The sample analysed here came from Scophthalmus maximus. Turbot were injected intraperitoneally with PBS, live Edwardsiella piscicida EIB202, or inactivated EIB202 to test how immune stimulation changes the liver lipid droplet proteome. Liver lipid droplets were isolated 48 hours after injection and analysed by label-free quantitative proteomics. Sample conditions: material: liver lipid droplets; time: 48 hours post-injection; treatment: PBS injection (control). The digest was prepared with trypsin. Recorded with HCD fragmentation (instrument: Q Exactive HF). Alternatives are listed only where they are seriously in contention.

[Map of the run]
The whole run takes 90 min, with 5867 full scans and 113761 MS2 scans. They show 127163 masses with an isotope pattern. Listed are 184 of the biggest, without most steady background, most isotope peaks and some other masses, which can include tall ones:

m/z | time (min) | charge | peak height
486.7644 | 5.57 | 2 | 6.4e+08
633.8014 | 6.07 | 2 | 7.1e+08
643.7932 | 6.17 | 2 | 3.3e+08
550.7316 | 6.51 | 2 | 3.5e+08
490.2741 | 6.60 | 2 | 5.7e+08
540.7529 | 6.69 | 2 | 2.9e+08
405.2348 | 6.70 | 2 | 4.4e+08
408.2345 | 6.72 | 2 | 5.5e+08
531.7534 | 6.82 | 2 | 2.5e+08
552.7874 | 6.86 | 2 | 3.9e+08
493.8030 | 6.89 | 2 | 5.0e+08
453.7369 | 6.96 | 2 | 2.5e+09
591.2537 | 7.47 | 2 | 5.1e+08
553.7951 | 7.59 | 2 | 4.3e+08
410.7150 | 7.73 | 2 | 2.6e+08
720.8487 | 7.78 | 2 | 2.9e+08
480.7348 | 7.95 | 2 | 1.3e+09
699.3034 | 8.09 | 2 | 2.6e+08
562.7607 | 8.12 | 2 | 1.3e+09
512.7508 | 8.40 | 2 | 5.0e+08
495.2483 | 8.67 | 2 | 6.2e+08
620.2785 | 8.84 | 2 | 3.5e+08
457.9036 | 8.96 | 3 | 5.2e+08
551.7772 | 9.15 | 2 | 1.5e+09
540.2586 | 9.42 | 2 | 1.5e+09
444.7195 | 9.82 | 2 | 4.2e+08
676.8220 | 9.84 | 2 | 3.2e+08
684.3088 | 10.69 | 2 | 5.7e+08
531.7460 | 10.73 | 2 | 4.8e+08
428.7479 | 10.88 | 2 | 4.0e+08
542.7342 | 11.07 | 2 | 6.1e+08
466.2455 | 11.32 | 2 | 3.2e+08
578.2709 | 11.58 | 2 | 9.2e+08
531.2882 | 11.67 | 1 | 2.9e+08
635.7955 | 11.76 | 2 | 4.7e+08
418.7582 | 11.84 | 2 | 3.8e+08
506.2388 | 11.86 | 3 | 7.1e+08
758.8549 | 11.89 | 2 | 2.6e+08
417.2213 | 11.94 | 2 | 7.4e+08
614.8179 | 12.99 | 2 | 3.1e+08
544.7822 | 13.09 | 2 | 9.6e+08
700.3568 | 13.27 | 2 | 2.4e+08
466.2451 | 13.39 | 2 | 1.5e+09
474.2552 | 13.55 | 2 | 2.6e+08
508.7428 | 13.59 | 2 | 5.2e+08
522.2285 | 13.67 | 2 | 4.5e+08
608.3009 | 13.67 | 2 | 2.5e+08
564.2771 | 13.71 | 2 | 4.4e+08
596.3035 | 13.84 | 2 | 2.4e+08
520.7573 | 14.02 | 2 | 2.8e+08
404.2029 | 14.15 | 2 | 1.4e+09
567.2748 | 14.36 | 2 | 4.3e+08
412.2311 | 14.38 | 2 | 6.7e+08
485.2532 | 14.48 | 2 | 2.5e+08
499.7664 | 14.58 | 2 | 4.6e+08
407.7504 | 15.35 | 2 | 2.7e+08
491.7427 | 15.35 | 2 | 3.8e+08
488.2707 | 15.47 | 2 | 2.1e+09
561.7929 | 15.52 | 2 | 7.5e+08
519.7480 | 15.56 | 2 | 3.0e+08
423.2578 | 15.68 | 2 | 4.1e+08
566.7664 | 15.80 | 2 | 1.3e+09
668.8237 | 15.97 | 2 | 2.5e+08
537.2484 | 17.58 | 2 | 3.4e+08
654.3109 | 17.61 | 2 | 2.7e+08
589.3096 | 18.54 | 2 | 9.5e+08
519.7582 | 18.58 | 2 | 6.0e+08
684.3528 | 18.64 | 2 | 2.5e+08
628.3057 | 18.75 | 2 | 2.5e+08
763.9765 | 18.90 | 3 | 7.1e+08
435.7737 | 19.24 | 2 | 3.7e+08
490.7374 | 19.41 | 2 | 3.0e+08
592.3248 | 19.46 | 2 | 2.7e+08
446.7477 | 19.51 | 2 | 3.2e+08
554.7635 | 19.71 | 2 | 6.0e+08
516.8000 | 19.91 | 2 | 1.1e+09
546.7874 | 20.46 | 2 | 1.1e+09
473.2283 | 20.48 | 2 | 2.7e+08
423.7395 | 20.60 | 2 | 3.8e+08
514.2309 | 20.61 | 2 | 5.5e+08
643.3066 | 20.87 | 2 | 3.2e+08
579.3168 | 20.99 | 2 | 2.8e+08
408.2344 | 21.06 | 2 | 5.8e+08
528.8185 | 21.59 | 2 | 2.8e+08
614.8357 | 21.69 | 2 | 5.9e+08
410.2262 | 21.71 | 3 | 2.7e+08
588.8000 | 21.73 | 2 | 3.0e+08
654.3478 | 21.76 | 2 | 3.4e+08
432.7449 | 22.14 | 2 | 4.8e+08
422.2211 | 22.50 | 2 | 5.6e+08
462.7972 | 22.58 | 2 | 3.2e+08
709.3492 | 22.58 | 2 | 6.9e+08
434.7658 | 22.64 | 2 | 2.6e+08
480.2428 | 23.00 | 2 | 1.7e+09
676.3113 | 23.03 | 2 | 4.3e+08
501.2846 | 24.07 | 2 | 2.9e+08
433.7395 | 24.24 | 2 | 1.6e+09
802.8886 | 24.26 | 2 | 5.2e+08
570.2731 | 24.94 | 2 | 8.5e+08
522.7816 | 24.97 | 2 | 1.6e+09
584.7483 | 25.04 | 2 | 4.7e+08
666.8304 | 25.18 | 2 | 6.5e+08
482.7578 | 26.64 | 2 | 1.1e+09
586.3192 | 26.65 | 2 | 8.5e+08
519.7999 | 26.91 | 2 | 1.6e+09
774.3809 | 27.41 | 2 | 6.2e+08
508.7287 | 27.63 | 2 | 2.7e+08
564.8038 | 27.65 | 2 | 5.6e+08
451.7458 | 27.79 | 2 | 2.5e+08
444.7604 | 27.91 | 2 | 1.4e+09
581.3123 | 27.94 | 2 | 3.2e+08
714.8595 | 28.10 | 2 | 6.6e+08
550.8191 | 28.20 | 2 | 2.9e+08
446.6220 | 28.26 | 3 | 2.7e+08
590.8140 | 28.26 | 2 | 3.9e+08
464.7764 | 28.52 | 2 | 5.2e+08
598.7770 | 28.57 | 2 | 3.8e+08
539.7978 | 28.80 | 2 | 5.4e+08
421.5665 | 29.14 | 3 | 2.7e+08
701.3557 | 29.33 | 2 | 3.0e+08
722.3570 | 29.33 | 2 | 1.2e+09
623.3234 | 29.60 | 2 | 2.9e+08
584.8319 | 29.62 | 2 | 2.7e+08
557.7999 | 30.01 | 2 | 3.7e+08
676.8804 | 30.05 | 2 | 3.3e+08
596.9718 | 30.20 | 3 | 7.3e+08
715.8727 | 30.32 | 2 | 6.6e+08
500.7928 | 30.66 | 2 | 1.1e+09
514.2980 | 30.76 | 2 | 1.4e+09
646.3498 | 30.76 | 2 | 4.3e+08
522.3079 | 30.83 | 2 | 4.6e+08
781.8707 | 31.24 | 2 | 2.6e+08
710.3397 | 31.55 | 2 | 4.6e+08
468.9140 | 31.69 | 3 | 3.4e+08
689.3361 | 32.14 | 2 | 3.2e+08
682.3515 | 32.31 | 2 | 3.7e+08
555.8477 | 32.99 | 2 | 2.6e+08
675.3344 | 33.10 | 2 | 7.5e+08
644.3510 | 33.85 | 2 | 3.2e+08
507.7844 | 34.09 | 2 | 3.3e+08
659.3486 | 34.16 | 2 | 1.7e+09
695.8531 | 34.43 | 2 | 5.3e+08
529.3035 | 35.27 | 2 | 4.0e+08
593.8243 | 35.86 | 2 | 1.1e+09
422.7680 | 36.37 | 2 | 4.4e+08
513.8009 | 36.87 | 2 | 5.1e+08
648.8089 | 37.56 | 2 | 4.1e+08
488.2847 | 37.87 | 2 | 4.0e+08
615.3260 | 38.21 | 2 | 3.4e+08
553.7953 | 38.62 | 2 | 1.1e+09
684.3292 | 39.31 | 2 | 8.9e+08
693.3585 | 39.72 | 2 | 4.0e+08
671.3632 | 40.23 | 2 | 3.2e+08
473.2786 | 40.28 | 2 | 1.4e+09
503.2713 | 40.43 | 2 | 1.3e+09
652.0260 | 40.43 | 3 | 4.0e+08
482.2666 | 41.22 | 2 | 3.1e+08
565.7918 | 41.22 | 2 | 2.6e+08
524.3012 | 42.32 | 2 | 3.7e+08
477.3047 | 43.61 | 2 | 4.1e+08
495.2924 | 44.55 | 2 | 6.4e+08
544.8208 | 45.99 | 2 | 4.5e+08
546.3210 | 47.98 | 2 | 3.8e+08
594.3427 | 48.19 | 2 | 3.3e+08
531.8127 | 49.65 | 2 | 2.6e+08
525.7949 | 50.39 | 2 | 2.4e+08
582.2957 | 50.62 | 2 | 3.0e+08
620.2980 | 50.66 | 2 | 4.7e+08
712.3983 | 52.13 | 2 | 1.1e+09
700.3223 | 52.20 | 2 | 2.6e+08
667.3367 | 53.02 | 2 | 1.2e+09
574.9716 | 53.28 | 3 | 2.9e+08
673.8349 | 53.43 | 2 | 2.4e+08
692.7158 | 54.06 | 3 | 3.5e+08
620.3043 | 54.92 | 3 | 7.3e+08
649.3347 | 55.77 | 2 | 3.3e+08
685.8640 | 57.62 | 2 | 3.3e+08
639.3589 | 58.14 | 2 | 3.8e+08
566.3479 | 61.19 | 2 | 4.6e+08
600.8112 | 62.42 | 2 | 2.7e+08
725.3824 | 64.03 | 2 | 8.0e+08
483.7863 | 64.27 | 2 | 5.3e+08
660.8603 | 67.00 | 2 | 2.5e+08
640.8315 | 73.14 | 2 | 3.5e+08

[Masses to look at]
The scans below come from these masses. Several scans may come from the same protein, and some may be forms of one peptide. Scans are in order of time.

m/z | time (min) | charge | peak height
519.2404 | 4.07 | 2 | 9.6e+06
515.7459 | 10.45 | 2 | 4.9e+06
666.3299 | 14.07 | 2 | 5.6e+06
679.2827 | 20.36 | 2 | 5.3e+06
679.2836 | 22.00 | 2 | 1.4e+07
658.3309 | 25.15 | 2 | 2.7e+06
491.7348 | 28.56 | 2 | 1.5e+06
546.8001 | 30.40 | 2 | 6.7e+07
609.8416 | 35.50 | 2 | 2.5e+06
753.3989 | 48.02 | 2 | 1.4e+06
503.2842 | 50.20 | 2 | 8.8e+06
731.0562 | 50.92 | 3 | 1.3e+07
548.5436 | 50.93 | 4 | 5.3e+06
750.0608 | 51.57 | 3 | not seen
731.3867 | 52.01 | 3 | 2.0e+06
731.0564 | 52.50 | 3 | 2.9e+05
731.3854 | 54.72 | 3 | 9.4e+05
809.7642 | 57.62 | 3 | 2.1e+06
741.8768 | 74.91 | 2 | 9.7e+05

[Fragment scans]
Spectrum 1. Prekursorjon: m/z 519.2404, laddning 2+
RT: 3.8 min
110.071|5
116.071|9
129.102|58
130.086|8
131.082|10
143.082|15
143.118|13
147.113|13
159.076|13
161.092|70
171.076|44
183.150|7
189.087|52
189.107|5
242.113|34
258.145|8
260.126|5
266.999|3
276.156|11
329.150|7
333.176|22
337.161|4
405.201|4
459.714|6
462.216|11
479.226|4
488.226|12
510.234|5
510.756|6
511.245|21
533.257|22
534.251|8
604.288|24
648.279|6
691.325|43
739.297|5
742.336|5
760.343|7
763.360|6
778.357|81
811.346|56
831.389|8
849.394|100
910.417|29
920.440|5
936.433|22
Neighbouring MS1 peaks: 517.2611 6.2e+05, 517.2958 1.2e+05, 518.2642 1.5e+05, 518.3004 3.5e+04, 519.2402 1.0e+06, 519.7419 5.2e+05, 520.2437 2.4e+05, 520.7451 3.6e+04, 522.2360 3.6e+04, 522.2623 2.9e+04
Peak labels: 147.113 = y1 +K, 276.156 = y2 +E, 333.176 = y3 +G, 462.216 = y4 +E, 533.257 = y5 +A, 604.288 = y6 +A, 691.325 = y7 +S, 778.357 = y8 +S, 849.394 = y9 +A, 936.433 = y10 +S, 189.087 = b2 +TS, 260.126 = b3 +A, 129.102 = y1-H2O, 130.086 = y1-NH3, 258.145 = y2-H2O, 337.161 = y7-H2O^2+, 760.343 = y8-H2O, 831.389 = y9-H2O, 459.714 = y10-H2O^2+, 171.076 = b2-H2O, 242.113 = b3-H2O, 329.150 = b4-H2O, 161.092 = a2, 510.234 = parent-H2O^2+, 131.082 = int. SA-CO, 143.082 = int. AA, 159.076 = int. SA
Possible sequences:
#1 TSASSAAEGEK: 0.99
Likely interfering peptide: KVYNEEEK (2+), giving 648.279 = y5, 763.360 = b6, 811.346 = y6, 910.417 = y7

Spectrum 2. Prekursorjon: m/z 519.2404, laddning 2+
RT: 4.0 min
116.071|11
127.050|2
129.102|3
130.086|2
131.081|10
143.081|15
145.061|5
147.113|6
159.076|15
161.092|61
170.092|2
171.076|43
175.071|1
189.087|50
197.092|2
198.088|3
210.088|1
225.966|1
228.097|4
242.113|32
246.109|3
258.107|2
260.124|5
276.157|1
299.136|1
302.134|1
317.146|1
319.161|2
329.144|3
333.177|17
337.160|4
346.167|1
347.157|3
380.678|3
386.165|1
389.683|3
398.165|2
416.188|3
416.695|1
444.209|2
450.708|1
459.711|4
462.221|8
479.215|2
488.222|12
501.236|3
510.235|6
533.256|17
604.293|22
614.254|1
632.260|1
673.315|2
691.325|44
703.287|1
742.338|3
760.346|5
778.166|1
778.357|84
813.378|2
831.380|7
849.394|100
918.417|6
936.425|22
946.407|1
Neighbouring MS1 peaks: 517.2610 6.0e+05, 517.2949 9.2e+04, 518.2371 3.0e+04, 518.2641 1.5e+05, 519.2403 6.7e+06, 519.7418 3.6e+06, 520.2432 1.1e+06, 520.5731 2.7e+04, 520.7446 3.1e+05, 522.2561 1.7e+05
Same precursor as scan 1 and at about the same time. Recurring here: that scan's y3, y4, y5, y6, y7, y8, y9 and y10.
Peak labels: 147.113 = y1 +K, 276.157 = y2 +E, 333.177 = y3 +G, 462.221 = y4 +E, 533.256 = y5 +A, 604.293 = y6 +A, 691.325 = y7 +S, 346.167 = y7^2+, 778.357 = y8 +S, 389.683 = y8^2+, 849.394 = y9 +A, 936.425 = y10 +S, 189.087 = b2 +TS, 260.124 = b3 +A, 347.157 = b4 +S, 129.102 = y1-H2O, 130.086 = y1-NH3, 444.209 = y4-H2O, 673.315 = y7-H2O, 337.160 = y7-H2O^2+, 760.346 = y8-H2O, 380.678 = y8-H2O^2+, 831.380 = y9-H2O, 918.417 = y10-H2O, 459.711 = y10-H2O^2+, 171.076 = b2-H2O, 242.113 = b3-H2O, 329.144 = b4-H2O, 161.092 = a2, 319.161 = a4, 510.235 = parent-H2O^2+, 131.081 = int. SA-CO, 143.081 = int. AA, 159.076 = int. SA, 175.071 = int. SS, 228.097 = int. SAS-H2O, 246.109 = int. SAS, 258.107 = int. AEG, 317.146 = int. ASSA
Possible sequences:
#1 TSASSAAEGEK: 0.99

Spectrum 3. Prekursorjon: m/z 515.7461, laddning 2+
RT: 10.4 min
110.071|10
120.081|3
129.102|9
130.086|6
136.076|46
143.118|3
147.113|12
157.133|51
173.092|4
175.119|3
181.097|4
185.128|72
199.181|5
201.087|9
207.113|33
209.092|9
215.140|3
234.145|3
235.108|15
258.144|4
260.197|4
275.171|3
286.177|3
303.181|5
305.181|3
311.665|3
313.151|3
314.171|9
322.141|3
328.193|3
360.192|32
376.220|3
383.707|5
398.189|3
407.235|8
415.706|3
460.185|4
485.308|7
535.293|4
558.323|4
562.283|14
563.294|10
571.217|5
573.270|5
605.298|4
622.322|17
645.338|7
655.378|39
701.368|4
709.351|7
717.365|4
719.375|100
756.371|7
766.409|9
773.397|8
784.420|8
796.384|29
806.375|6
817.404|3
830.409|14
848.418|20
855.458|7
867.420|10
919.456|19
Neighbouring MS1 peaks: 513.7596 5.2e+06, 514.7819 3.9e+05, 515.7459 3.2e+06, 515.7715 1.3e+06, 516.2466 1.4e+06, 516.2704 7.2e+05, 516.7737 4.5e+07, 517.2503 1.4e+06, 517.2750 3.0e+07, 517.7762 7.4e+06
Peak labels: 147.113 = y1 +K, 234.145 = y2 +S, 305.181 = y3 +A, 376.220 = y4 +A, 562.283 = y6 +GE, 709.351 = y7 +F, 796.384 = y8 +S, 867.420 = y9 +A, 235.108 = b2 +YA, 322.141 = b3 +S, 129.102 = y1-H2O, 130.086 = y1-NH3, 207.113 = a2, 120.081 = immonium F, 136.076 = immonium Y
Possible sequences:
#1 YASFGEAASK: 0.99
Likely interfering peptide: SGIQC(cam)PIQK (2+), giving 258.144 = b3, 275.171 = y2, 485.308 = y4, 645.338 = y5, 756.371 = b7, 773.397 = y6

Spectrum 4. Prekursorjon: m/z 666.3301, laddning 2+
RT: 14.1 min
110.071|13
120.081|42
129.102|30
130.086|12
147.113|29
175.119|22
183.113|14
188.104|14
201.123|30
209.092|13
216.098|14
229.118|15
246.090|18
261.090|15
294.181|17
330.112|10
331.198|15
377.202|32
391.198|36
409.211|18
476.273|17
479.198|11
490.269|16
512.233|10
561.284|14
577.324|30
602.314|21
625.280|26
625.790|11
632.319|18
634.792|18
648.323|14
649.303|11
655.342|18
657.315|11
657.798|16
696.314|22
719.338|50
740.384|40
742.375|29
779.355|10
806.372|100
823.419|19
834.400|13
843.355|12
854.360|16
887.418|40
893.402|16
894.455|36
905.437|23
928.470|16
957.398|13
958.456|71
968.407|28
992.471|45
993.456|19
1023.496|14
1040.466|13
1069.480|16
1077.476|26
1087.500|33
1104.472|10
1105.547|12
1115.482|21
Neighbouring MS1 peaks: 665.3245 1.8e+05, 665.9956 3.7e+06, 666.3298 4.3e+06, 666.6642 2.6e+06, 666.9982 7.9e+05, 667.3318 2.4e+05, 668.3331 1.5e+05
Peak labels: 147.113 = y1 +K, 719.338 = y6, 806.372 = y7 +S, 905.437 = y8 +V, 992.471 = y9 +S, 1105.547 = y10 +I, 129.102 = y1-H2O, 130.086 = y1-NH3, 201.123 = y2-NH3, 655.342 = y6-CH4SO, 742.375 = y7-CH4SO, 928.470 = y9-CH4SO, 209.092 = b2-H2O, 409.211 = b4-H2O
Possible sequences:
#1 EPISVSPEQM(ox)AK: 0.99

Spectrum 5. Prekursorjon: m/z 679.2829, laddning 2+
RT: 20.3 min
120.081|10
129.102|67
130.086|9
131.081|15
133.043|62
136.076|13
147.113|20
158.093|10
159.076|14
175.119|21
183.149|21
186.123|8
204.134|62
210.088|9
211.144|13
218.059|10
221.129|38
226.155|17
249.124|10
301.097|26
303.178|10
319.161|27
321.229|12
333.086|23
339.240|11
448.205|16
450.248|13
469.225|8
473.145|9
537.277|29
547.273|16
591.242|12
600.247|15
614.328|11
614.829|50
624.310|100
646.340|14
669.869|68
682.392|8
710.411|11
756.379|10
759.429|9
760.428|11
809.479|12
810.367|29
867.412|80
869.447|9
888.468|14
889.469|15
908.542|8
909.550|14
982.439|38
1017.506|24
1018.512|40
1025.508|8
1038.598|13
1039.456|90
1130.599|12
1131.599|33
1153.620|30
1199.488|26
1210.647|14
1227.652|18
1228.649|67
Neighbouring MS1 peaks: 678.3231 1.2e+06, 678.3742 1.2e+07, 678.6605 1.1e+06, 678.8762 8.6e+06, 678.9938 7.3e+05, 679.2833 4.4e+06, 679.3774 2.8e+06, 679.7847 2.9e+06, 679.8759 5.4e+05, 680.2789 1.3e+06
Peak labels: 175.119 = y1 +R, 303.178 = y2 +Q, 450.248 = y3 +F, 537.277 = y4 +S, 624.310 = y5 +S, 867.412 = y7 +GW, 982.439 = y8 +N(deam), 1039.456 = y9 +G, 1199.488 = y10 +C(cam), 600.247 = y10^2+, 159.076 = b2 +GT, 158.093 = y1-NH3, 591.242 = y10-H2O^2+, 301.097 = b3-H2O, 473.145 = b5-H2O, 131.081 = a2, 333.086 = int. C(cam)GN(deam), 120.081 = immonium F, 133.043 = immonium C(cam)
Possible sequences:
#1 GTC(cam)GN(deam)GWSSFQR: 0.99

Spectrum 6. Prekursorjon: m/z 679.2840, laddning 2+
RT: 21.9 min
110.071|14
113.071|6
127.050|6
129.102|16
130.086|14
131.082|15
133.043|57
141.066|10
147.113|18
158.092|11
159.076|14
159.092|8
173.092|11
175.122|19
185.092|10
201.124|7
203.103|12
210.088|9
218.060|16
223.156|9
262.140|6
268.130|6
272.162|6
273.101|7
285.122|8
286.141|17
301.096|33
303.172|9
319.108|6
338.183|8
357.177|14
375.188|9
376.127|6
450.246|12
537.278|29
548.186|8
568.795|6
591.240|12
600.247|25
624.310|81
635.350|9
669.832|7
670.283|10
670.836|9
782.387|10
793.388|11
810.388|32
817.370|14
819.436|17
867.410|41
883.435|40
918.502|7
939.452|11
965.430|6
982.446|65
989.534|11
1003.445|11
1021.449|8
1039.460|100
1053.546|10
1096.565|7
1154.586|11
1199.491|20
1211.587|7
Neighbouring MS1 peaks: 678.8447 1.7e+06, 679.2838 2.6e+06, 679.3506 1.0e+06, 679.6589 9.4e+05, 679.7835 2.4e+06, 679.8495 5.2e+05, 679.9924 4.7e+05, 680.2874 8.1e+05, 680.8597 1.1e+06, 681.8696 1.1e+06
Same precursor as scan 5, but 2 min later. The peaks in common include scan 5's y3, y4, y5, y7, y8, y9, y10 and y10^2+.
Peak labels: 450.246 = y3 +FQR, 537.278 = y4 +S, 624.310 = y5 +S, 810.388 = y6 +W, 867.410 = y7 +G, 982.446 = y8 +N(deam), 1039.460 = y9 +G, 1199.491 = y10 +C(cam), 600.247 = y10^2+, 159.076 = b2 +GT, 319.108 = b3 +C(cam), 376.127 = b4 +G, 158.092 = y1-NH3, 1021.449 = y9-H2O, 591.240 = y10-H2O^2+, 141.066 = b2-H2O, 301.096 = b3-H2O, 131.082 = a2, 670.283 = parent-H2O^2+, 218.060 = int. C(cam)G, 133.043 = immonium C(cam), 159.092 = immonium W
Possible sequences:
#1 GTC(cam)GN(deam)GWSSFQR: 0.99

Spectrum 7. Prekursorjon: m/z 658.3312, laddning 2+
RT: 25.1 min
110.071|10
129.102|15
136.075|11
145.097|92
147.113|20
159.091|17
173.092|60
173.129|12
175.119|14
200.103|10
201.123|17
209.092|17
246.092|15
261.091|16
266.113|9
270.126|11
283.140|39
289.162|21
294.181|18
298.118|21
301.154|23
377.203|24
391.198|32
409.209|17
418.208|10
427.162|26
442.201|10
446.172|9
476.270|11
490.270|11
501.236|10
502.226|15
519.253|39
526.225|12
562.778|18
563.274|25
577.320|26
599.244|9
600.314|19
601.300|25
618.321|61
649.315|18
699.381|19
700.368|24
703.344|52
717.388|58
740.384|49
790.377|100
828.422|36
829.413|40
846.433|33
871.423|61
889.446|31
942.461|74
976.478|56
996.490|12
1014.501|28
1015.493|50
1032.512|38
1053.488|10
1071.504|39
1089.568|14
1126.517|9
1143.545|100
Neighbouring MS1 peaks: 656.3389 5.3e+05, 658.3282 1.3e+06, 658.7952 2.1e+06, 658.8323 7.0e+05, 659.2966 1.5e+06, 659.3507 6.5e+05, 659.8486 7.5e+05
Relative to scan 4, this peptide measures about 16.00 Da lighter. The peaks in common include that scan's y1. Shifted by that mass: scan 4's y6 to 703.344, y7 to 790.377, y8 to 889.446, y9 to 976.478, y10 to 1089.568.
Peak labels: 147.113 = y1 +K, 703.344 = y6, 790.377 = y7 +S, 889.446 = y8 +V, 976.478 = y9 +S, 1089.568 = y10 +I, 129.102 = y1-H2O, 201.123 = y2-NH3, 209.092 = b2-H2O, 409.209 = b4-H2O
Possible sequences:
#1 EPISVSPEQMAK: 0.99

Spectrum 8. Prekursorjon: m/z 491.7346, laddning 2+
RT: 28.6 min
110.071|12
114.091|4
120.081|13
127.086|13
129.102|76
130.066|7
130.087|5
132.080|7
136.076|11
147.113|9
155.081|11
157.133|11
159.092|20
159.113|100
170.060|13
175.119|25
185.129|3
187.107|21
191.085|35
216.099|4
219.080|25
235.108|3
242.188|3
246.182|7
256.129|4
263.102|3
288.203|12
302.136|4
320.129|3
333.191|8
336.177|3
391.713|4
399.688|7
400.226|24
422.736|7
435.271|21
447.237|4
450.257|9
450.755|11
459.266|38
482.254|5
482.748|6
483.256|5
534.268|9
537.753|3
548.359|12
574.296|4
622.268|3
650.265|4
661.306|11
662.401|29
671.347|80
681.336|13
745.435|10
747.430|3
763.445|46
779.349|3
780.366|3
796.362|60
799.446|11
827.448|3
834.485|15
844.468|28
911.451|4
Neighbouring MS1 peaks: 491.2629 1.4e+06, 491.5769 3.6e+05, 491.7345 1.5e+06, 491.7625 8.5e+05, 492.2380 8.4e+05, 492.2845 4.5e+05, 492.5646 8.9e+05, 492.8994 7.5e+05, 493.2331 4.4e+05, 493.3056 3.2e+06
Peak labels: 147.113 = y1 +K, 333.191 = y2 +W, 447.237 = y3 +N, 534.268 = y4 +S, 681.336 = y5 +F, 796.362 = y6 +D, 187.107 = b2 +SV, 302.136 = b3 +D, 129.102 = y1-H2O, 130.087 = y1-NH3, 159.113 = a2, 120.081 = immonium F, 159.092 = immonium W
Possible sequences:
#1 SVDFSNWK: 0.99

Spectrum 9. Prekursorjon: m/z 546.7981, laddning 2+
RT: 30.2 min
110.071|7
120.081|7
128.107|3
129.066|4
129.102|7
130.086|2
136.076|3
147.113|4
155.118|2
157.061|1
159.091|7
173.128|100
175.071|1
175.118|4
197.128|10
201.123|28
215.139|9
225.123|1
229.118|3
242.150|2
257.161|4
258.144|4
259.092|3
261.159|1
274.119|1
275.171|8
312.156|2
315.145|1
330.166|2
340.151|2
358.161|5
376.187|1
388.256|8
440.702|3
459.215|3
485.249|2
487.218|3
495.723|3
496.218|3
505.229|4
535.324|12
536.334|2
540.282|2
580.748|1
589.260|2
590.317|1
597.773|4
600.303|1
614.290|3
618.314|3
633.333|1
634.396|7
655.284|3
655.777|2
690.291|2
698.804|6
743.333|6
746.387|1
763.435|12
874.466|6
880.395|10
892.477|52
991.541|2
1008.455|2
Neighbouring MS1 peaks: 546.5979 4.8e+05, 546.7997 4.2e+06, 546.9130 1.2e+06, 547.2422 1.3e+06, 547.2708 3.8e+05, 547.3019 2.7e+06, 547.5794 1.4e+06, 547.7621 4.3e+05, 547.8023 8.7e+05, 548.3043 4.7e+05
Peak labels: 147.113 = y1 +K, 275.171 = y2 +Q, 388.256 = y3 +L, 535.324 = y4 +F, 634.396 = y5 +V, 763.435 = y6 +E, 892.477 = y7 +E, 991.541 = y8 +V, 201.123 = b2 +TV, 330.166 = b3 +E, 129.102 = y1-H2O, 130.086 = y1-NH3, 257.161 = y2-H2O, 258.144 = y2-NH3, 874.466 = y7-H2O, 312.156 = b3-H2O, 173.128 = a2, 229.118 = int. VE, 242.150 = int. LQ, 259.092 = int. EE, 261.159 = int. FL, 340.151 = int. VEE-H2O, 358.161 = int. VEE, 376.187 = int. EVF, 505.229 = int. EEVF, 120.081 = immonium F
Possible sequences:
#1 TVEEVFLQK: 0.99
Likely interfering peptide: EISDWQHEEFYR (3+), giving 175.118 = y1, 485.249 = y3, 614.290 = y4, 743.333 = y5, 880.395 = y6, 1008.455 = y7

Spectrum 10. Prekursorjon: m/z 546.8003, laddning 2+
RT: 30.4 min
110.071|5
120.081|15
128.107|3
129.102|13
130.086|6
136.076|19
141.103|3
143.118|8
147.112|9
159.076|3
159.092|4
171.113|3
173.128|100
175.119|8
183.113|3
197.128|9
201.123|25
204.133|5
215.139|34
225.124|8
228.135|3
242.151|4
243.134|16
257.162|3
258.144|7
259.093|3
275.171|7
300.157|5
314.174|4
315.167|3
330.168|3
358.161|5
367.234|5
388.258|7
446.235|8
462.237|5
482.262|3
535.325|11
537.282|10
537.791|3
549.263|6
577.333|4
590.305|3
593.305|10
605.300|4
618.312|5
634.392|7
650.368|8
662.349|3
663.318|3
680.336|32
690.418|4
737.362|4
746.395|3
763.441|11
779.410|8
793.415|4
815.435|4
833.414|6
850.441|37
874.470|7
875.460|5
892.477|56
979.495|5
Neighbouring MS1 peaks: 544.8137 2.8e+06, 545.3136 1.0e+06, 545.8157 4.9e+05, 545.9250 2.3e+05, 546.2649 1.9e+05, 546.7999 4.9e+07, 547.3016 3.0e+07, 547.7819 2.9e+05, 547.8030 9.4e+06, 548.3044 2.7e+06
The same precursor as scan 9 and at about the same time. The peaks in common include scan 9's b3, y1, y2, y3, y4, y5, y6 and y7.
Peak labels: 147.112 = y1 +K, 275.171 = y2 +Q, 388.258 = y3 +L, 535.325 = y4 +F, 634.392 = y5 +V, 763.441 = y6 +E, 892.477 = y7 +E, 201.123 = b2 +TV, 330.168 = b3 +E, 129.102 = y1-H2O, 130.086 = y1-NH3, 257.162 = y2-H2O, 258.144 = y2-NH3, 874.470 = y7-H2O, 875.460 = y7-NH3, 183.113 = b2-H2O, 173.128 = a2, 537.791 = parent-H2O^2+, 242.151 = int. LQ, 259.093 = int. EE, 358.161 = int. VEE, 120.081 = immonium F
Possible sequences:
#1 TVEEVFLQK: 0.99

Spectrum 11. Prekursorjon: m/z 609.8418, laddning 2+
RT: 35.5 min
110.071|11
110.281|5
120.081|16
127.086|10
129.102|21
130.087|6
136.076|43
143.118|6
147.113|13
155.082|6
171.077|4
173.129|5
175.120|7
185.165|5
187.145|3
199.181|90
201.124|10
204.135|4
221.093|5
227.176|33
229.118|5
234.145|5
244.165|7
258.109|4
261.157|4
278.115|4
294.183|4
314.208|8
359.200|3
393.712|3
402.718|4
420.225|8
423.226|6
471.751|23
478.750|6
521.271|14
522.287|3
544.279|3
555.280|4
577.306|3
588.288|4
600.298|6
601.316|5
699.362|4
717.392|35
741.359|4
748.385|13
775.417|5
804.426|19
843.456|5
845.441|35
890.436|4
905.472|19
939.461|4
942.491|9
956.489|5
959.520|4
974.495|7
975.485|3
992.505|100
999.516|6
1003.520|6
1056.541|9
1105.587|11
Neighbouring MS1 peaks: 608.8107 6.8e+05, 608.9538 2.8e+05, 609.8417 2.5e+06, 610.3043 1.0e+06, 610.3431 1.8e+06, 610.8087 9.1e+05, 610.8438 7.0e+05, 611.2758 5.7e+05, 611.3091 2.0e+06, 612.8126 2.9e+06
Peak labels: 147.113 = y1 +K, 234.145 = y2 +S, 420.225 = y3 +W, 521.271 = y4 +T, 717.392 = y6 +PV, 359.200 = y6^2+, 804.426 = y7 +S, 402.718 = y7^2+, 905.472 = y8 +T, 992.505 = y9 +S, 1105.587 = y10 +L, 227.176 = b2 +LL, 314.208 = b3 +S, 129.102 = y1-H2O, 130.087 = y1-NH3, 393.712 = y7-H2O^2+, 974.495 = y9-H2O, 975.485 = y9-NH3, 199.181 = a2, 173.129 = int. LS-CO, 201.124 = int. LS
Possible sequences:
#1 LLSTSPVTWSK: 0.99

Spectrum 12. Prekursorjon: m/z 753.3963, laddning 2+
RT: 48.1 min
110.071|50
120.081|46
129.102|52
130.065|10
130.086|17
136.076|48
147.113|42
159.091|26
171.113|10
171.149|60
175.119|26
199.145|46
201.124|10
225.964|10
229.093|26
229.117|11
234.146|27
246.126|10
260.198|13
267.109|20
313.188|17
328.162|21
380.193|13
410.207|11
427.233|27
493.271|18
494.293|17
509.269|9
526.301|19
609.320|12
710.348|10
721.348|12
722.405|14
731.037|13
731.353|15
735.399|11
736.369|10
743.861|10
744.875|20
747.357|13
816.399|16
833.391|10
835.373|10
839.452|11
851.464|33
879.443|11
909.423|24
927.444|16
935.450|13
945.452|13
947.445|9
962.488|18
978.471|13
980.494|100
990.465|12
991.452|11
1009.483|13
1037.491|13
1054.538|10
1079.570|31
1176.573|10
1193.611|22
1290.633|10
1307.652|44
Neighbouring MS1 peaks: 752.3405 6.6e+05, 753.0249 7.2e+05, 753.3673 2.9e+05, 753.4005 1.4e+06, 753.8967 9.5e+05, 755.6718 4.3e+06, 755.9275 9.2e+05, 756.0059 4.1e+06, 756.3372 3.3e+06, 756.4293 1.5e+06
Peak labels: 147.113 = y1 +K, 234.146 = y2 +S, 494.293 = y4 +FI, 609.320 = y5 +D, 722.405 = y6 +L, 851.464 = y7 +E, 980.494 = y8 +E, 1079.570 = y9 +V, 1193.611 = y10 +N, 1307.652 = y11 +N, 199.145 = b2 +VV, 313.188 = b3 +N, 427.233 = b4 +N, 526.301 = b5 +V, 129.102 = y1-H2O, 130.086 = y1-NH3, 962.488 = y8-H2O, 1176.573 = y10-NH3, 1290.633 = y11-NH3, 410.207 = b4-NH3, 509.269 = b5-NH3, 171.149 = a2, 744.875 = parent-NH3^2+, 201.124 = int. IS, 229.093 = int. NN, 229.117 = int. VE, 328.162 = int. VNN, 120.081 = immonium F
Possible sequences:
#1 VVNNVEELDFISK: 0.99

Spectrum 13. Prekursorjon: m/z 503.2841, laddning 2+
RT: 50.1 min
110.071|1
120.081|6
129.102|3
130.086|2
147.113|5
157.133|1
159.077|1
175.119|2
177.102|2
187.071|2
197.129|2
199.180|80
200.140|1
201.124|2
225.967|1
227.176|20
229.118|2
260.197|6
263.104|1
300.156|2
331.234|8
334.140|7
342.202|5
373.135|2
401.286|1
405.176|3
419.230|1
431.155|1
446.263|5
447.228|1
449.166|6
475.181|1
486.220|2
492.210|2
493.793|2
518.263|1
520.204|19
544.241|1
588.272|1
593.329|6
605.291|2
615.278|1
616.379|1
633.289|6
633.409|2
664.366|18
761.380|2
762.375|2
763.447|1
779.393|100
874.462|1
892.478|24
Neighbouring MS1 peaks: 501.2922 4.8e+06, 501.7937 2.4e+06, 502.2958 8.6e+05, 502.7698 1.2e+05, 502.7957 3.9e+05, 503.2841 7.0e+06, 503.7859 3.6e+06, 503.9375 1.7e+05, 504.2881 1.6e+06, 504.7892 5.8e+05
Peak labels: 147.113 = y1 +K, 260.197 = y2 +I, 331.234 = y3 +A, 446.263 = y4 +D, 593.329 = y5 +F, 664.366 = y6 +A, 779.393 = y7 +D, 892.478 = y8 +L, 227.176 = b2 +LL, 342.202 = b3 +D, 129.102 = y1-H2O, 130.086 = y1-NH3, 761.380 = y7-H2O, 874.462 = y8-H2O, 199.180 = a2, 159.077 = int. DA-CO, 187.071 = int. DA, 201.124 = int. LD-CO, 229.118 = int. LD, 263.104 = int. FD, 300.156 = int. LDA, 334.140 = int. DAF, 405.176 = int. AFDA, 449.166 = int. DAFD, 120.081 = immonium F
Possible sequences:
#1 LLDAFDAIK: 0.99

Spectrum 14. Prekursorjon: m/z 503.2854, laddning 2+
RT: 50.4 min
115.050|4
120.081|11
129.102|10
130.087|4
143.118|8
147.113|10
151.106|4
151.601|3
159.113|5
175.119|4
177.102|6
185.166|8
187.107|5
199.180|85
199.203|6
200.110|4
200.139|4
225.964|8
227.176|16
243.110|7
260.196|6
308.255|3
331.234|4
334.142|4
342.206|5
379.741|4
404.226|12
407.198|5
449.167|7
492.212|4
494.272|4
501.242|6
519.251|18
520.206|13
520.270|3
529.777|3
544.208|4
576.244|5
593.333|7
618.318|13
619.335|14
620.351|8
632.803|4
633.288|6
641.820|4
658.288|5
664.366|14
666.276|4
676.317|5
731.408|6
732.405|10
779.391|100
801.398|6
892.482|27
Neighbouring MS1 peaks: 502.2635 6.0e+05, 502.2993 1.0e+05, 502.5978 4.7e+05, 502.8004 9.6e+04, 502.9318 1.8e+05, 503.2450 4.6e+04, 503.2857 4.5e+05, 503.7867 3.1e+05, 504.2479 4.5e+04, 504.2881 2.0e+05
The same precursor as scan 13 and at about the same time. The peaks in common include that scan's b3, y1, y2, y3, y5, y6, y7 and y8.
Peak labels: 147.113 = y1 +K, 260.196 = y2 +I, 331.234 = y3 +A, 593.333 = y5 +FD, 664.366 = y6 +A, 779.391 = y7 +D, 892.482 = y8 +L, 227.176 = b2 +LL, 342.206 = b3 +D, 129.102 = y1-H2O, 130.087 = y1-NH3, 199.180 = a2, 494.272 = parent-H2O^2+, 334.142 = int. DAF, 449.167 = int. DAFD, 120.081 = immonium F
Possible sequences:
#1 LLDAFDAIK: 0.99
Likely interfering peptide: NQAFDVVLVDTAGR (3+), giving 175.119 = y1, 243.110 = b2, 404.226 = y4, 519.251 = y5, 576.244 = b5, 618.318 = y6, 731.408 = y7

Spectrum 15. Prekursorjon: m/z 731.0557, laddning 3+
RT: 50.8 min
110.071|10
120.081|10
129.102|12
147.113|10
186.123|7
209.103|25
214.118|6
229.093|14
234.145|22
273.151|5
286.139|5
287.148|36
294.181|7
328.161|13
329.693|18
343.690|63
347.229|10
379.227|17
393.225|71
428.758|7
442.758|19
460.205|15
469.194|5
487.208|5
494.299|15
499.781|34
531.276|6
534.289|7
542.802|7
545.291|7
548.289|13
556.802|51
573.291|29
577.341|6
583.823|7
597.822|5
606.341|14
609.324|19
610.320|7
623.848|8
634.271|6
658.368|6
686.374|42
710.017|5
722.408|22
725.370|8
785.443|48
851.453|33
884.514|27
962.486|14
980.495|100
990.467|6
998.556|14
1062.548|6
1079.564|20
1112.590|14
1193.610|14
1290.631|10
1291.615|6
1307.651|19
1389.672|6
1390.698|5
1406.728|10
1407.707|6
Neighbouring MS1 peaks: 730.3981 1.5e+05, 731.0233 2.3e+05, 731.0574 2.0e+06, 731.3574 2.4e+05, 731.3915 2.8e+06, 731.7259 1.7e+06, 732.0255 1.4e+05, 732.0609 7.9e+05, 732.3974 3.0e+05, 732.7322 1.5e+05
Relative to scan 12, this peptide measures about 685.37 Da heavier. Recurring here: scan 12's y4, y5, y6, y7, y8, y9, y10 and y11. Moved by the same mass: scan 12's b2 to 884.514 (b9 here), b3 to 998.556 (b10 here), b4 to 1112.590 (b11 here).
Peak labels: 147.113 = y1 +K, 234.145 = y2 +S, 347.229 = y3 +I, 494.299 = y4 +F, 609.324 = y5 +D, 722.408 = y6 +L, 851.453 = y7 +E, 980.495 = y8 +E, 1079.564 = y9 +V, 1193.610 = y10 +N, 1307.651 = y11 +N, 1406.728 = y12 +V, 209.103 = b2 +AH, 460.205 = b5 +GGH, 573.291 = b6 +L, 287.148 = b6^2+, 686.374 = b7 +L, 343.690 = b7^2+, 785.443 = b8 +V, 393.225 = b8^2+, 884.514 = b9 +V, 442.758 = b9^2+, 998.556 = b10 +N, 499.781 = b10^2+, 1112.590 = b11 +N, 556.802 = b11^2+, 606.341 = b12^2+ +V, 129.102 = y1-H2O, 962.486 = y8-H2O, 531.276 = y9-H2O^2+, 1290.631 = y11-NH3, 548.289 = b11-NH3^2+, 597.822 = b12-NH3^2+, 545.291 = a6, 186.123 = int. VN-CO, 214.118 = int. VN, 229.093 = int. NN, 328.161 = int. VNN, 110.071 = immonium H, 120.081 = immonium F
Possible sequences:
#1 AHGGHLLVVNNVEELDFISK: 0.99

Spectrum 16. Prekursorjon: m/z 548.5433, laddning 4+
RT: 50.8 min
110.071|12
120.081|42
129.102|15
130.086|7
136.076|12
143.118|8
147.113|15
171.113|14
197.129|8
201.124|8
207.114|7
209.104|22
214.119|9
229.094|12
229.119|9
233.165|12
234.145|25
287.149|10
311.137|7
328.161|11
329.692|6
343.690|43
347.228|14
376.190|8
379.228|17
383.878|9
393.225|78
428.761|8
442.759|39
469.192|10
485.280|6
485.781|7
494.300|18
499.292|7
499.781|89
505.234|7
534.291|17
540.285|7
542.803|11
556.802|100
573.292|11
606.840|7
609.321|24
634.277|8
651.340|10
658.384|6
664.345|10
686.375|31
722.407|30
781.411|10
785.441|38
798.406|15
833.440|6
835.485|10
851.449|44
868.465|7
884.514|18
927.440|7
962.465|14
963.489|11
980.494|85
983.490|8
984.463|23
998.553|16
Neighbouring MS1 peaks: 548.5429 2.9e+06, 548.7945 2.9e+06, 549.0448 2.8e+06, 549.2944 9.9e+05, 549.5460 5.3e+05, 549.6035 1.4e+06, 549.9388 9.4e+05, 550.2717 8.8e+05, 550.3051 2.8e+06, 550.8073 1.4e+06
Same neutral mass as scan 15, at another charge and at about the same time. The peaks in common include scan 15's y1, y2, y3, y4, y5, y6, y7 and y8.
Peak labels: 147.113 = y1 +K, 234.145 = y2 +S, 347.228 = y3 +I, 494.300 = y4 +F, 609.321 = y5 +D, 722.407 = y6 +L, 851.449 = y7 +E, 980.494 = y8 +E, 540.285 = y9^2+ +V, 209.104 = b2 +AH, 573.292 = b6, 287.149 = b6^2+, 686.375 = b7 +L, 343.690 = b7^2+, 785.441 = b8 +V, 393.225 = b8^2+, 884.514 = b9 +V, 442.759 = b9^2+, 998.553 = b10 +N, 499.781 = b10^2+, 556.802 = b11^2+ +N, 129.102 = y1-H2O, 130.086 = y1-NH3, 833.440 = y7-H2O, 201.124 = int. IS, 214.119 = int. VN, 229.094 = int. NN, 229.119 = int. VE, 328.161 = int. VNN, 376.190 = int. LDF, 110.071 = immonium H, 120.081 = immonium F
Possible sequences:
#1 AHGGHLLVVNNVEELDFISK: 0.99

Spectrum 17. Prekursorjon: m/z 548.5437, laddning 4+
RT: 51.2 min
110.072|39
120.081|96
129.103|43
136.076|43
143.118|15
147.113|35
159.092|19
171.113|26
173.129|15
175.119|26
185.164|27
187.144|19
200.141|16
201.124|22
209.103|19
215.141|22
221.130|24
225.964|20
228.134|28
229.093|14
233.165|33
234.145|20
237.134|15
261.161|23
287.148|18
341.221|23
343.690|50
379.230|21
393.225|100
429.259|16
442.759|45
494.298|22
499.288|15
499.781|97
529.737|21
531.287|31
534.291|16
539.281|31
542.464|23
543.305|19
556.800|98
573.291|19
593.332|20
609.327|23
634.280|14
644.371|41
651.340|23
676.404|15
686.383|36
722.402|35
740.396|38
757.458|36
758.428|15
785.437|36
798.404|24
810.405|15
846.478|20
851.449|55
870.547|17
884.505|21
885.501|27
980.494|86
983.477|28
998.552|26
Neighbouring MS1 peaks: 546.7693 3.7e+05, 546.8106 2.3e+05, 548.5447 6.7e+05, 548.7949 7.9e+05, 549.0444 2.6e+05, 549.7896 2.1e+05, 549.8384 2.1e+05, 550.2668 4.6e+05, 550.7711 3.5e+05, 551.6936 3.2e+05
The same neutral mass as scan 15, at another charge and at about the same time. Shared peaks include that scan's b11^2+, y1, y2, y4, y5, y6, y7 and y8.
Peak labels: 147.113 = y1 +K, 234.145 = y2 +S, 494.298 = y4 +FI, 609.327 = y5 +D, 722.402 = y6 +L, 851.449 = y7 +E, 980.494 = y8 +E, 209.103 = b2 +AH, 573.291 = b6, 287.148 = b6^2+, 686.383 = b7 +L, 343.690 = b7^2+, 785.437 = b8 +V, 393.225 = b8^2+, 884.505 = b9 +V, 442.759 = b9^2+, 998.552 = b10 +N, 499.781 = b10^2+, 556.800 = b11^2+ +N, 129.103 = y1-H2O, 531.287 = y9-H2O^2+, 173.129 = int. IS-CO, 201.124 = int. IS, 229.093 = int. NN, 233.165 = int. FI-CO, 261.161 = int. FI, 110.072 = immonium H, 120.081 = immonium F
Possible sequences:
#1 AHGGHLLVVNNVEELDFISK: 0.99

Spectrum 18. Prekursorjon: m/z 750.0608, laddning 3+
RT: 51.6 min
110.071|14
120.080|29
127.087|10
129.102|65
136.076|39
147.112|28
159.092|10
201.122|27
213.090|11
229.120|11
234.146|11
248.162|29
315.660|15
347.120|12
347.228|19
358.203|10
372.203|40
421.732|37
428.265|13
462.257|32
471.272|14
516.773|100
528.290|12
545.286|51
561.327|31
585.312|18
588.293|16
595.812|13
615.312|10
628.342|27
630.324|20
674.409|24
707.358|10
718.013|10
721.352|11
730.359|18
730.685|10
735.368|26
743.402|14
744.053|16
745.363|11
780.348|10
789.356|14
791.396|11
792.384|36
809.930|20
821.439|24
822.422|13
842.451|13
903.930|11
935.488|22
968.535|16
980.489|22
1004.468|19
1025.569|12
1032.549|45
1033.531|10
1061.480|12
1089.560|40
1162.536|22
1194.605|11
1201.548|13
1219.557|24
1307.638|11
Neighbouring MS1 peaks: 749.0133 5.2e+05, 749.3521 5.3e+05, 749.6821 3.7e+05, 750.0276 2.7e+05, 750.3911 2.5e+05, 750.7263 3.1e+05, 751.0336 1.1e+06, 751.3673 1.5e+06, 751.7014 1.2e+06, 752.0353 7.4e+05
Peak labels: 147.112 = y1 +K, 234.146 = y2 +S, 347.228 = y3 +I, 980.489 = y8, 1307.638 = y11 +NNV, 809.930 = y14^2+ +LVV, 315.660 = b6^2+, 743.402 = b7 +L, 372.203 = b7^2+, 842.451 = b8 +V, 421.732 = b8^2+, 471.272 = b9^2+ +V, 528.290 = b10^2+ +N, 585.312 = b11^2+ +N, 129.102 = y1-H2O, 588.293 = y10-H2O^2+, 462.257 = b9-H2O^2+, 744.053 = parent-H2O^3+, 110.071 = immonium H, 120.080 = immonium F
Possible sequences:
#1 AH(cam)GGHLLVVNNVEELDFISK: 0.25
#2 AHGGH(cam)LLVVNNVEELDFISK: 0.25
#3 (cam)-AHGGHLLVVNNVEELDFISK: 0.20

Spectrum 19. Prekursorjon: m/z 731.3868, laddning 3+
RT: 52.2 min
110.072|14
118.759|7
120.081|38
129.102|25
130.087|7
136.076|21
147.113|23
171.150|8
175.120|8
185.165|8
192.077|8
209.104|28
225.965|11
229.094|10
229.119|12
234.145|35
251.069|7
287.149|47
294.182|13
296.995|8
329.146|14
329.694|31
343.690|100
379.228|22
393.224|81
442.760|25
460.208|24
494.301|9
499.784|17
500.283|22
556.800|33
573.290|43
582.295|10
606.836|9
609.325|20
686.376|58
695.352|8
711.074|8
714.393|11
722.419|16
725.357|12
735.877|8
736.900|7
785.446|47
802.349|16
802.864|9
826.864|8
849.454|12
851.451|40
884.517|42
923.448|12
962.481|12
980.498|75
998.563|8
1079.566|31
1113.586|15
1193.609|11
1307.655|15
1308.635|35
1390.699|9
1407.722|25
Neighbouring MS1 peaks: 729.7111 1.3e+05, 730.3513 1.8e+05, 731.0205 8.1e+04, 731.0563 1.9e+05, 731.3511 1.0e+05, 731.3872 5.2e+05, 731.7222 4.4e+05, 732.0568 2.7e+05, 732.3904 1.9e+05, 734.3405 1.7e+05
Relative to scan 17, the neutral mass is about 0.99 Da heavier. Recurring here: that scan's b10^2+, y1, y2, y4, y5, y6, y7 and y8.
Peak labels: 147.113 = y1 +K, 234.145 = y2 +S, 494.301 = y4 +FI, 609.325 = y5 +D, 722.419 = y6 +L, 851.451 = y7 +E, 980.498 = y8 +E, 1079.566 = y9 +V, 1308.635 = y11 +NN(deam), 1407.722 = y12 +V, 209.104 = b2 +AH, 460.208 = b5 +GGH, 573.290 = b6 +L, 287.149 = b6^2+, 686.376 = b7 +L, 343.690 = b7^2+, 785.446 = b8 +V, 393.224 = b8^2+, 884.517 = b9 +V, 442.760 = b9^2+, 998.563 = b10 +N, 499.784 = b10^2+, 1113.586 = b11 +N(deam), 606.836 = b12^2+ +V, 735.877 = b14^2+ +EE, 923.448 = b17^2+ +LDF, 129.102 = y1-H2O, 130.087 = y1-NH3, 962.481 = y8-H2O, 1390.699 = y12-NH3, 695.352 = y12-H2O^2+, 229.119 = int. VE, 329.146 = int. VNN(deam), 110.072 = immonium H, 120.081 = immonium F
Possible sequences:
#1 AHGGHLLVVNN(deam)VEELDFISK: 0.50
#2 AHGGHLLVVNNVEELDFISK picked at isotope +1: 0.30
#3 AHGGHLLVVN(deam)NVEELDFISK: 0.20

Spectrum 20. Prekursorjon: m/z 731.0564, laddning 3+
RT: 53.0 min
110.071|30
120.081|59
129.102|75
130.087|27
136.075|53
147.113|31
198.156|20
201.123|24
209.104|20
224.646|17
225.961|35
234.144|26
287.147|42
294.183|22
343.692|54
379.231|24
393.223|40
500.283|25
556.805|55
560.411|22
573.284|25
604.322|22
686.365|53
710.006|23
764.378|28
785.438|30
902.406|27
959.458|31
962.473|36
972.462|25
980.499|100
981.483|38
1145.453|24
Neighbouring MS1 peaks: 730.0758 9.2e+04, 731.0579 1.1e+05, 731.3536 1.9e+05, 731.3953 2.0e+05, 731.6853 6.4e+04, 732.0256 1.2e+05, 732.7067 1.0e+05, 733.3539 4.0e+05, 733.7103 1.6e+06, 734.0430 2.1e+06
The same neutral mass as scan 17, in a different charge state, but 2 min later. The peaks in common include scan 17's b6^2+, b7^2+, b8, b8^2+, b11^2+, y1, y2 and y8.
Peak labels: 147.113 = y1 +K, 234.144 = y2 +S, 980.499 = y8, 209.104 = b2 +AH, 573.284 = b6, 287.147 = b6^2+, 686.365 = b7 +L, 343.692 = b7^2+, 785.438 = b8 +V, 393.223 = b8^2+, 556.805 = b11^2+ +VNN, 129.102 = y1-H2O, 130.087 = y1-NH3, 962.473 = y8-H2O, 201.123 = int. IS, 110.071 = immonium H, 120.081 = immonium F
Possible sequences:
#1 AHGGHLLVVNNVEELDFISK: 0.90

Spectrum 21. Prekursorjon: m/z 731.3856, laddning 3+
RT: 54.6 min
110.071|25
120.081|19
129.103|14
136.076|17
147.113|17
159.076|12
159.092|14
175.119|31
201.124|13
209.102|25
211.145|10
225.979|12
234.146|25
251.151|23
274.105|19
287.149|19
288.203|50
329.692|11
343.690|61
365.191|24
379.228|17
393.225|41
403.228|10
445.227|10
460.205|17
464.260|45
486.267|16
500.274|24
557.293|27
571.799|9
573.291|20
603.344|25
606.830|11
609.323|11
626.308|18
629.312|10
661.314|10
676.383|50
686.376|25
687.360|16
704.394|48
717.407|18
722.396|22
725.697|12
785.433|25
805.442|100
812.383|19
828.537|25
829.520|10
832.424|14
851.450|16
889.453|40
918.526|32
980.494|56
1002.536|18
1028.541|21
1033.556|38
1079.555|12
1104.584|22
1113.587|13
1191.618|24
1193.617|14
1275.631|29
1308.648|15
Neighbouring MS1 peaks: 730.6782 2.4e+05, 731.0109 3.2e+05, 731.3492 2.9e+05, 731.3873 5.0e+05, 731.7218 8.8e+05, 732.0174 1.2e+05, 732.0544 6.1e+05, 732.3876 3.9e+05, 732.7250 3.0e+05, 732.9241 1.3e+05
Against scan 20, the neutral mass is about 0.99 Da heavier. Recurring here: that scan's b6^2+, b7, b7^2+, b8, b8^2+, y1, y2 and y8. Moved by the same mass, divided by the ion's charge: that scan's b11^2+ to 557.293.
Peak labels: 147.113 = y1 +K, 234.146 = y2 +S, 609.323 = y5 +DFI, 722.396 = y6 +L, 851.450 = y7 +E, 980.494 = y8 +E, 1079.555 = y9 +V, 1193.617 = y10 +N, 1308.648 = y11 +N(deam), 209.102 = b2 +AH, 460.205 = b5 +GGH, 573.291 = b6 +L, 287.149 = b6^2+, 686.376 = b7 +L, 343.690 = b7^2+, 785.433 = b8 +V, 393.225 = b8^2+, 500.274 = b10^2+ +VN(deam), 1113.587 = b11 +N, 557.293 = b11^2+, 606.830 = b12^2+ +V, 129.103 = y1-H2O, 704.394 = y6-H2O, 725.697 = parent-NH3^3+, 201.124 = int. IS, 251.151 = int. HL, 365.191 = int. GGHL, 110.071 = immonium H, 120.081 = immonium F
Possible sequences:
#1 AHGGHLLVVN(deam)NVEELDFISK: 0.90
#2 AHGGHLLVVNN(deam)VEELDFISK: 0.05

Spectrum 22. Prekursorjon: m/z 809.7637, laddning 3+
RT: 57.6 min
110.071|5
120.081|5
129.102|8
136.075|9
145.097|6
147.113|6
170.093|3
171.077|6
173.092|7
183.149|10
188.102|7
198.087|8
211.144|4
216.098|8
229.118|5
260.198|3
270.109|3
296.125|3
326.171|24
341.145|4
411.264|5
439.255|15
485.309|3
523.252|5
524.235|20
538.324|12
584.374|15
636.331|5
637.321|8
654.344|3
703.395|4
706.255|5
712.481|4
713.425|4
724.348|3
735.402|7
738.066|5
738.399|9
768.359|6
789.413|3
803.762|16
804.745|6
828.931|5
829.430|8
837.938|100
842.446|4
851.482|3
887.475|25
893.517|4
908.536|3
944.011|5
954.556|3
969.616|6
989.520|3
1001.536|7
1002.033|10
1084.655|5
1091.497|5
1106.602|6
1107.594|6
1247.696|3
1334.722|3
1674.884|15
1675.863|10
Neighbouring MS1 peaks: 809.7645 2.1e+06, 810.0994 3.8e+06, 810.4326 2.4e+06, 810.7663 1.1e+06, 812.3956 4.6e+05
Peak labels: 147.113 = y1 +K, 260.198 = y2 +L, 584.374 = y5 +PLN, 712.481 = y6 +K, 969.616 = y9 +SGL, 485.309 = y9^2+, 1084.655 = y10 +D, 1247.696 = y11 +Y, 1334.722 = y12 +S, 703.395 = y13^2+ +A, 789.413 = y15^2+ +GD, 1674.884 = y16 +P, 837.938 = y16^2+, 887.475 = y17^2+ +V, 944.011 = y18^2+ +I, 1001.536 = y19^2+ +D, 1106.602 = y21^2+ +PI, 738.066 = y21^3+, 216.098 = b2 +QS, 654.344 = b6, 129.102 = y1-H2O, 828.931 = y16-H2O^2+, 829.430 = y16-NH3^2+, 198.087 = b2-H2O, 296.125 = b3-NH3, 523.252 = b5-H2O, 524.235 = b5-NH3, 636.331 = b6-H2O, 637.321 = b6-NH3, 735.402 = b7-H2O, 188.102 = a2, 803.762 = parent-H2O^3+, 183.149 = int. PI-CO, 211.144 = int. PI, 229.118 = int. ID, 270.109 = int. PGD, 326.171 = int. PID, 341.145 = int. PGDA, 439.255 = int. PIDI, 538.324 = int. PIDIV, 136.075 = immonium Y, 738.399 = y21^3+ M+1, 1002.033 = y19^2+ M+1
Possible sequences:
#1 QSPIDIVPGDASYDSGLKPLNLK: 0.99

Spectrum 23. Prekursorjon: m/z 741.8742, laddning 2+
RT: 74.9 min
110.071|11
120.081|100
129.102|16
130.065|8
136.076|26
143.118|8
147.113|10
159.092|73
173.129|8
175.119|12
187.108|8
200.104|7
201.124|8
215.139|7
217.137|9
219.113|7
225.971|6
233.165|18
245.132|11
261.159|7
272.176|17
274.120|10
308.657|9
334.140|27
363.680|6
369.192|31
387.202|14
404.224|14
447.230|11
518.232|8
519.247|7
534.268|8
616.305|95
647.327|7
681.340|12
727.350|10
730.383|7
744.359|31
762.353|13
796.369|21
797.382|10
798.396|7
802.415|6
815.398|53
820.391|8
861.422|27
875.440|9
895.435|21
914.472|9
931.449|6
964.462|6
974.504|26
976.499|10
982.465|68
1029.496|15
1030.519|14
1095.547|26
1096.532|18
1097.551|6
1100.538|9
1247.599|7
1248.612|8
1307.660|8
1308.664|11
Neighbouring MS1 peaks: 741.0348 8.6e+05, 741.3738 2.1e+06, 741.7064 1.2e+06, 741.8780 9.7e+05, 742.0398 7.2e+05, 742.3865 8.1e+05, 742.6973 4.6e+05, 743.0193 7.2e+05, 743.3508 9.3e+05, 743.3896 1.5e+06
Peak labels: 147.113 = y1 +K, 447.230 = y3 +NW, 534.268 = y4 +S, 681.340 = y5 +F, 796.369 = y6 +D, 895.435 = y7 +V, 982.465 = y8 +S, 1095.547 = y9 +L, 201.124 = b2 +LS, 387.202 = b3 +W, 129.102 = y1-H2O, 964.462 = y8-H2O, 369.192 = b3-H2O, 173.129 = a2, 120.081 = immonium F, 159.092 = immonium W
Possible sequences:
#1 LSWLSVDFSNWK picked at isotope +1: 0.99

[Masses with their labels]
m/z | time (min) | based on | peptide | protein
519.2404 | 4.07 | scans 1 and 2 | TSASSAAEGEK | Putative C-type lectin domain family 4 member E-like isoform 2 (A0A2U9BSD5)
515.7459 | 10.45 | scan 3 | YASFGEAASK | Carbonic anhydrase (A0A8D2ZXD1)
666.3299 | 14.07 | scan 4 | EPISVSPEQM(ox)AK | Carbonic anhydrase (A0A8D2ZXD1)
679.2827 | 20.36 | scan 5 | GTC(cam)GN(deam)GWSSFQR | Putative C-type lectin domain family 4 member E-like isoform 2 (A0A2U9BSD5)
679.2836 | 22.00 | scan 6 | GTC(cam)GN(deam)GWSSFQR | Putative C-type lectin domain family 4 member E-like isoform 2 (A0A2U9BSD5)
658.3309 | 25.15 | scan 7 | EPISVSPEQMAK | Carbonic anhydrase (A0A8D2ZXD1)
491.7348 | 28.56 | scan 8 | SVDFSNWK | Uncharacterized protein (A0A6A4ST13)
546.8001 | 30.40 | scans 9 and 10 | TVEEVFLQK | Putative C-type lectin domain family 4 member E-like isoform 2 (A0A2U9BSD5)
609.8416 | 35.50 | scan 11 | LLSTSPVTWSK | Putative C-type lectin domain family 4 member E-like isoform 2 (A0A2U9BSD5)
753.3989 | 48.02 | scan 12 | VVNNVEELDFISK | Putative C-type lectin domain family 4 member E-like isoform 2 (A0A2U9BSD5)
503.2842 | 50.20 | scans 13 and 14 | LLDAFDAIK | Carbonic anhydrase (A0A8D2ZXD1)
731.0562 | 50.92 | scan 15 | AHGGHLLVVNNVEELDFISK | Putative C-type lectin domain family 4 member E-like isoform 2 (A0A2U9BSD5)
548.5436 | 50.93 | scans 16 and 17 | AHGGHLLVVNNVEELDFISK | Putative C-type lectin domain family 4 member E-like isoform 2 (A0A2U9BSD5)
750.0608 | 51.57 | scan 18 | AH(cam)GGHLLVVNNVEELDFISK (only a guess) | Putative C-type lectin domain family 4 member E-like isoform 2 (A0A2U9BSD5), if the peptide is right
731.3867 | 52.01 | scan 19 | AHGGHLLVVNN(deam)VEELDFISK (modification uncertain) | Putative C-type lectin domain family 4 member E-like isoform 2 (A0A2U9BSD5)
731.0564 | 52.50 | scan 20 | AHGGHLLVVNNVEELDFISK | Putative C-type lectin domain family 4 member E-like isoform 2 (A0A2U9BSD5)
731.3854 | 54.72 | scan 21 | AHGGHLLVVN(deam)NVEELDFISK (site uncertain) | Putative C-type lectin domain family 4 member E-like isoform 2 (A0A2U9BSD5)
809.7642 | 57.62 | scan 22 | QSPIDIVPGDASYDSGLKPLNLK | Carbonic anhydrase (A0A8D2ZXD1)
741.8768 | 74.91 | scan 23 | LSWLSVDFSNWK picked at isotope +1 | Uncharacterized protein (A0A6A4ST13)

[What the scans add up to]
- Scans 1, 2, 5, 6, 9, 10, 11, 12, 15, 16, 17, 19, 20 and 21: 6 peptides of Putative C-type lectin domain family 4 member E-like isoform 2 (SMAX5B_018784, A0A2U9BSD5). These scans cover residues 78-97, 103-114, 118-128 and 135-154 of its 240 residues. Scan 18 may belong here too.
- Scans 3, 4, 7, 13, 14 and 22: 4 peptides of Carbonic anhydrase (LOC118291210, A0A8D2ZXD1). These scans cover residues 128-150, 227-236, 259-267 and 313-324 of its 360 residues.
- Scans 8 and 23: 2 peptides of Uncharacterized protein (F2P81_011107, A0A6A4ST13). These scans cover residues 396-407 of its 458 residues.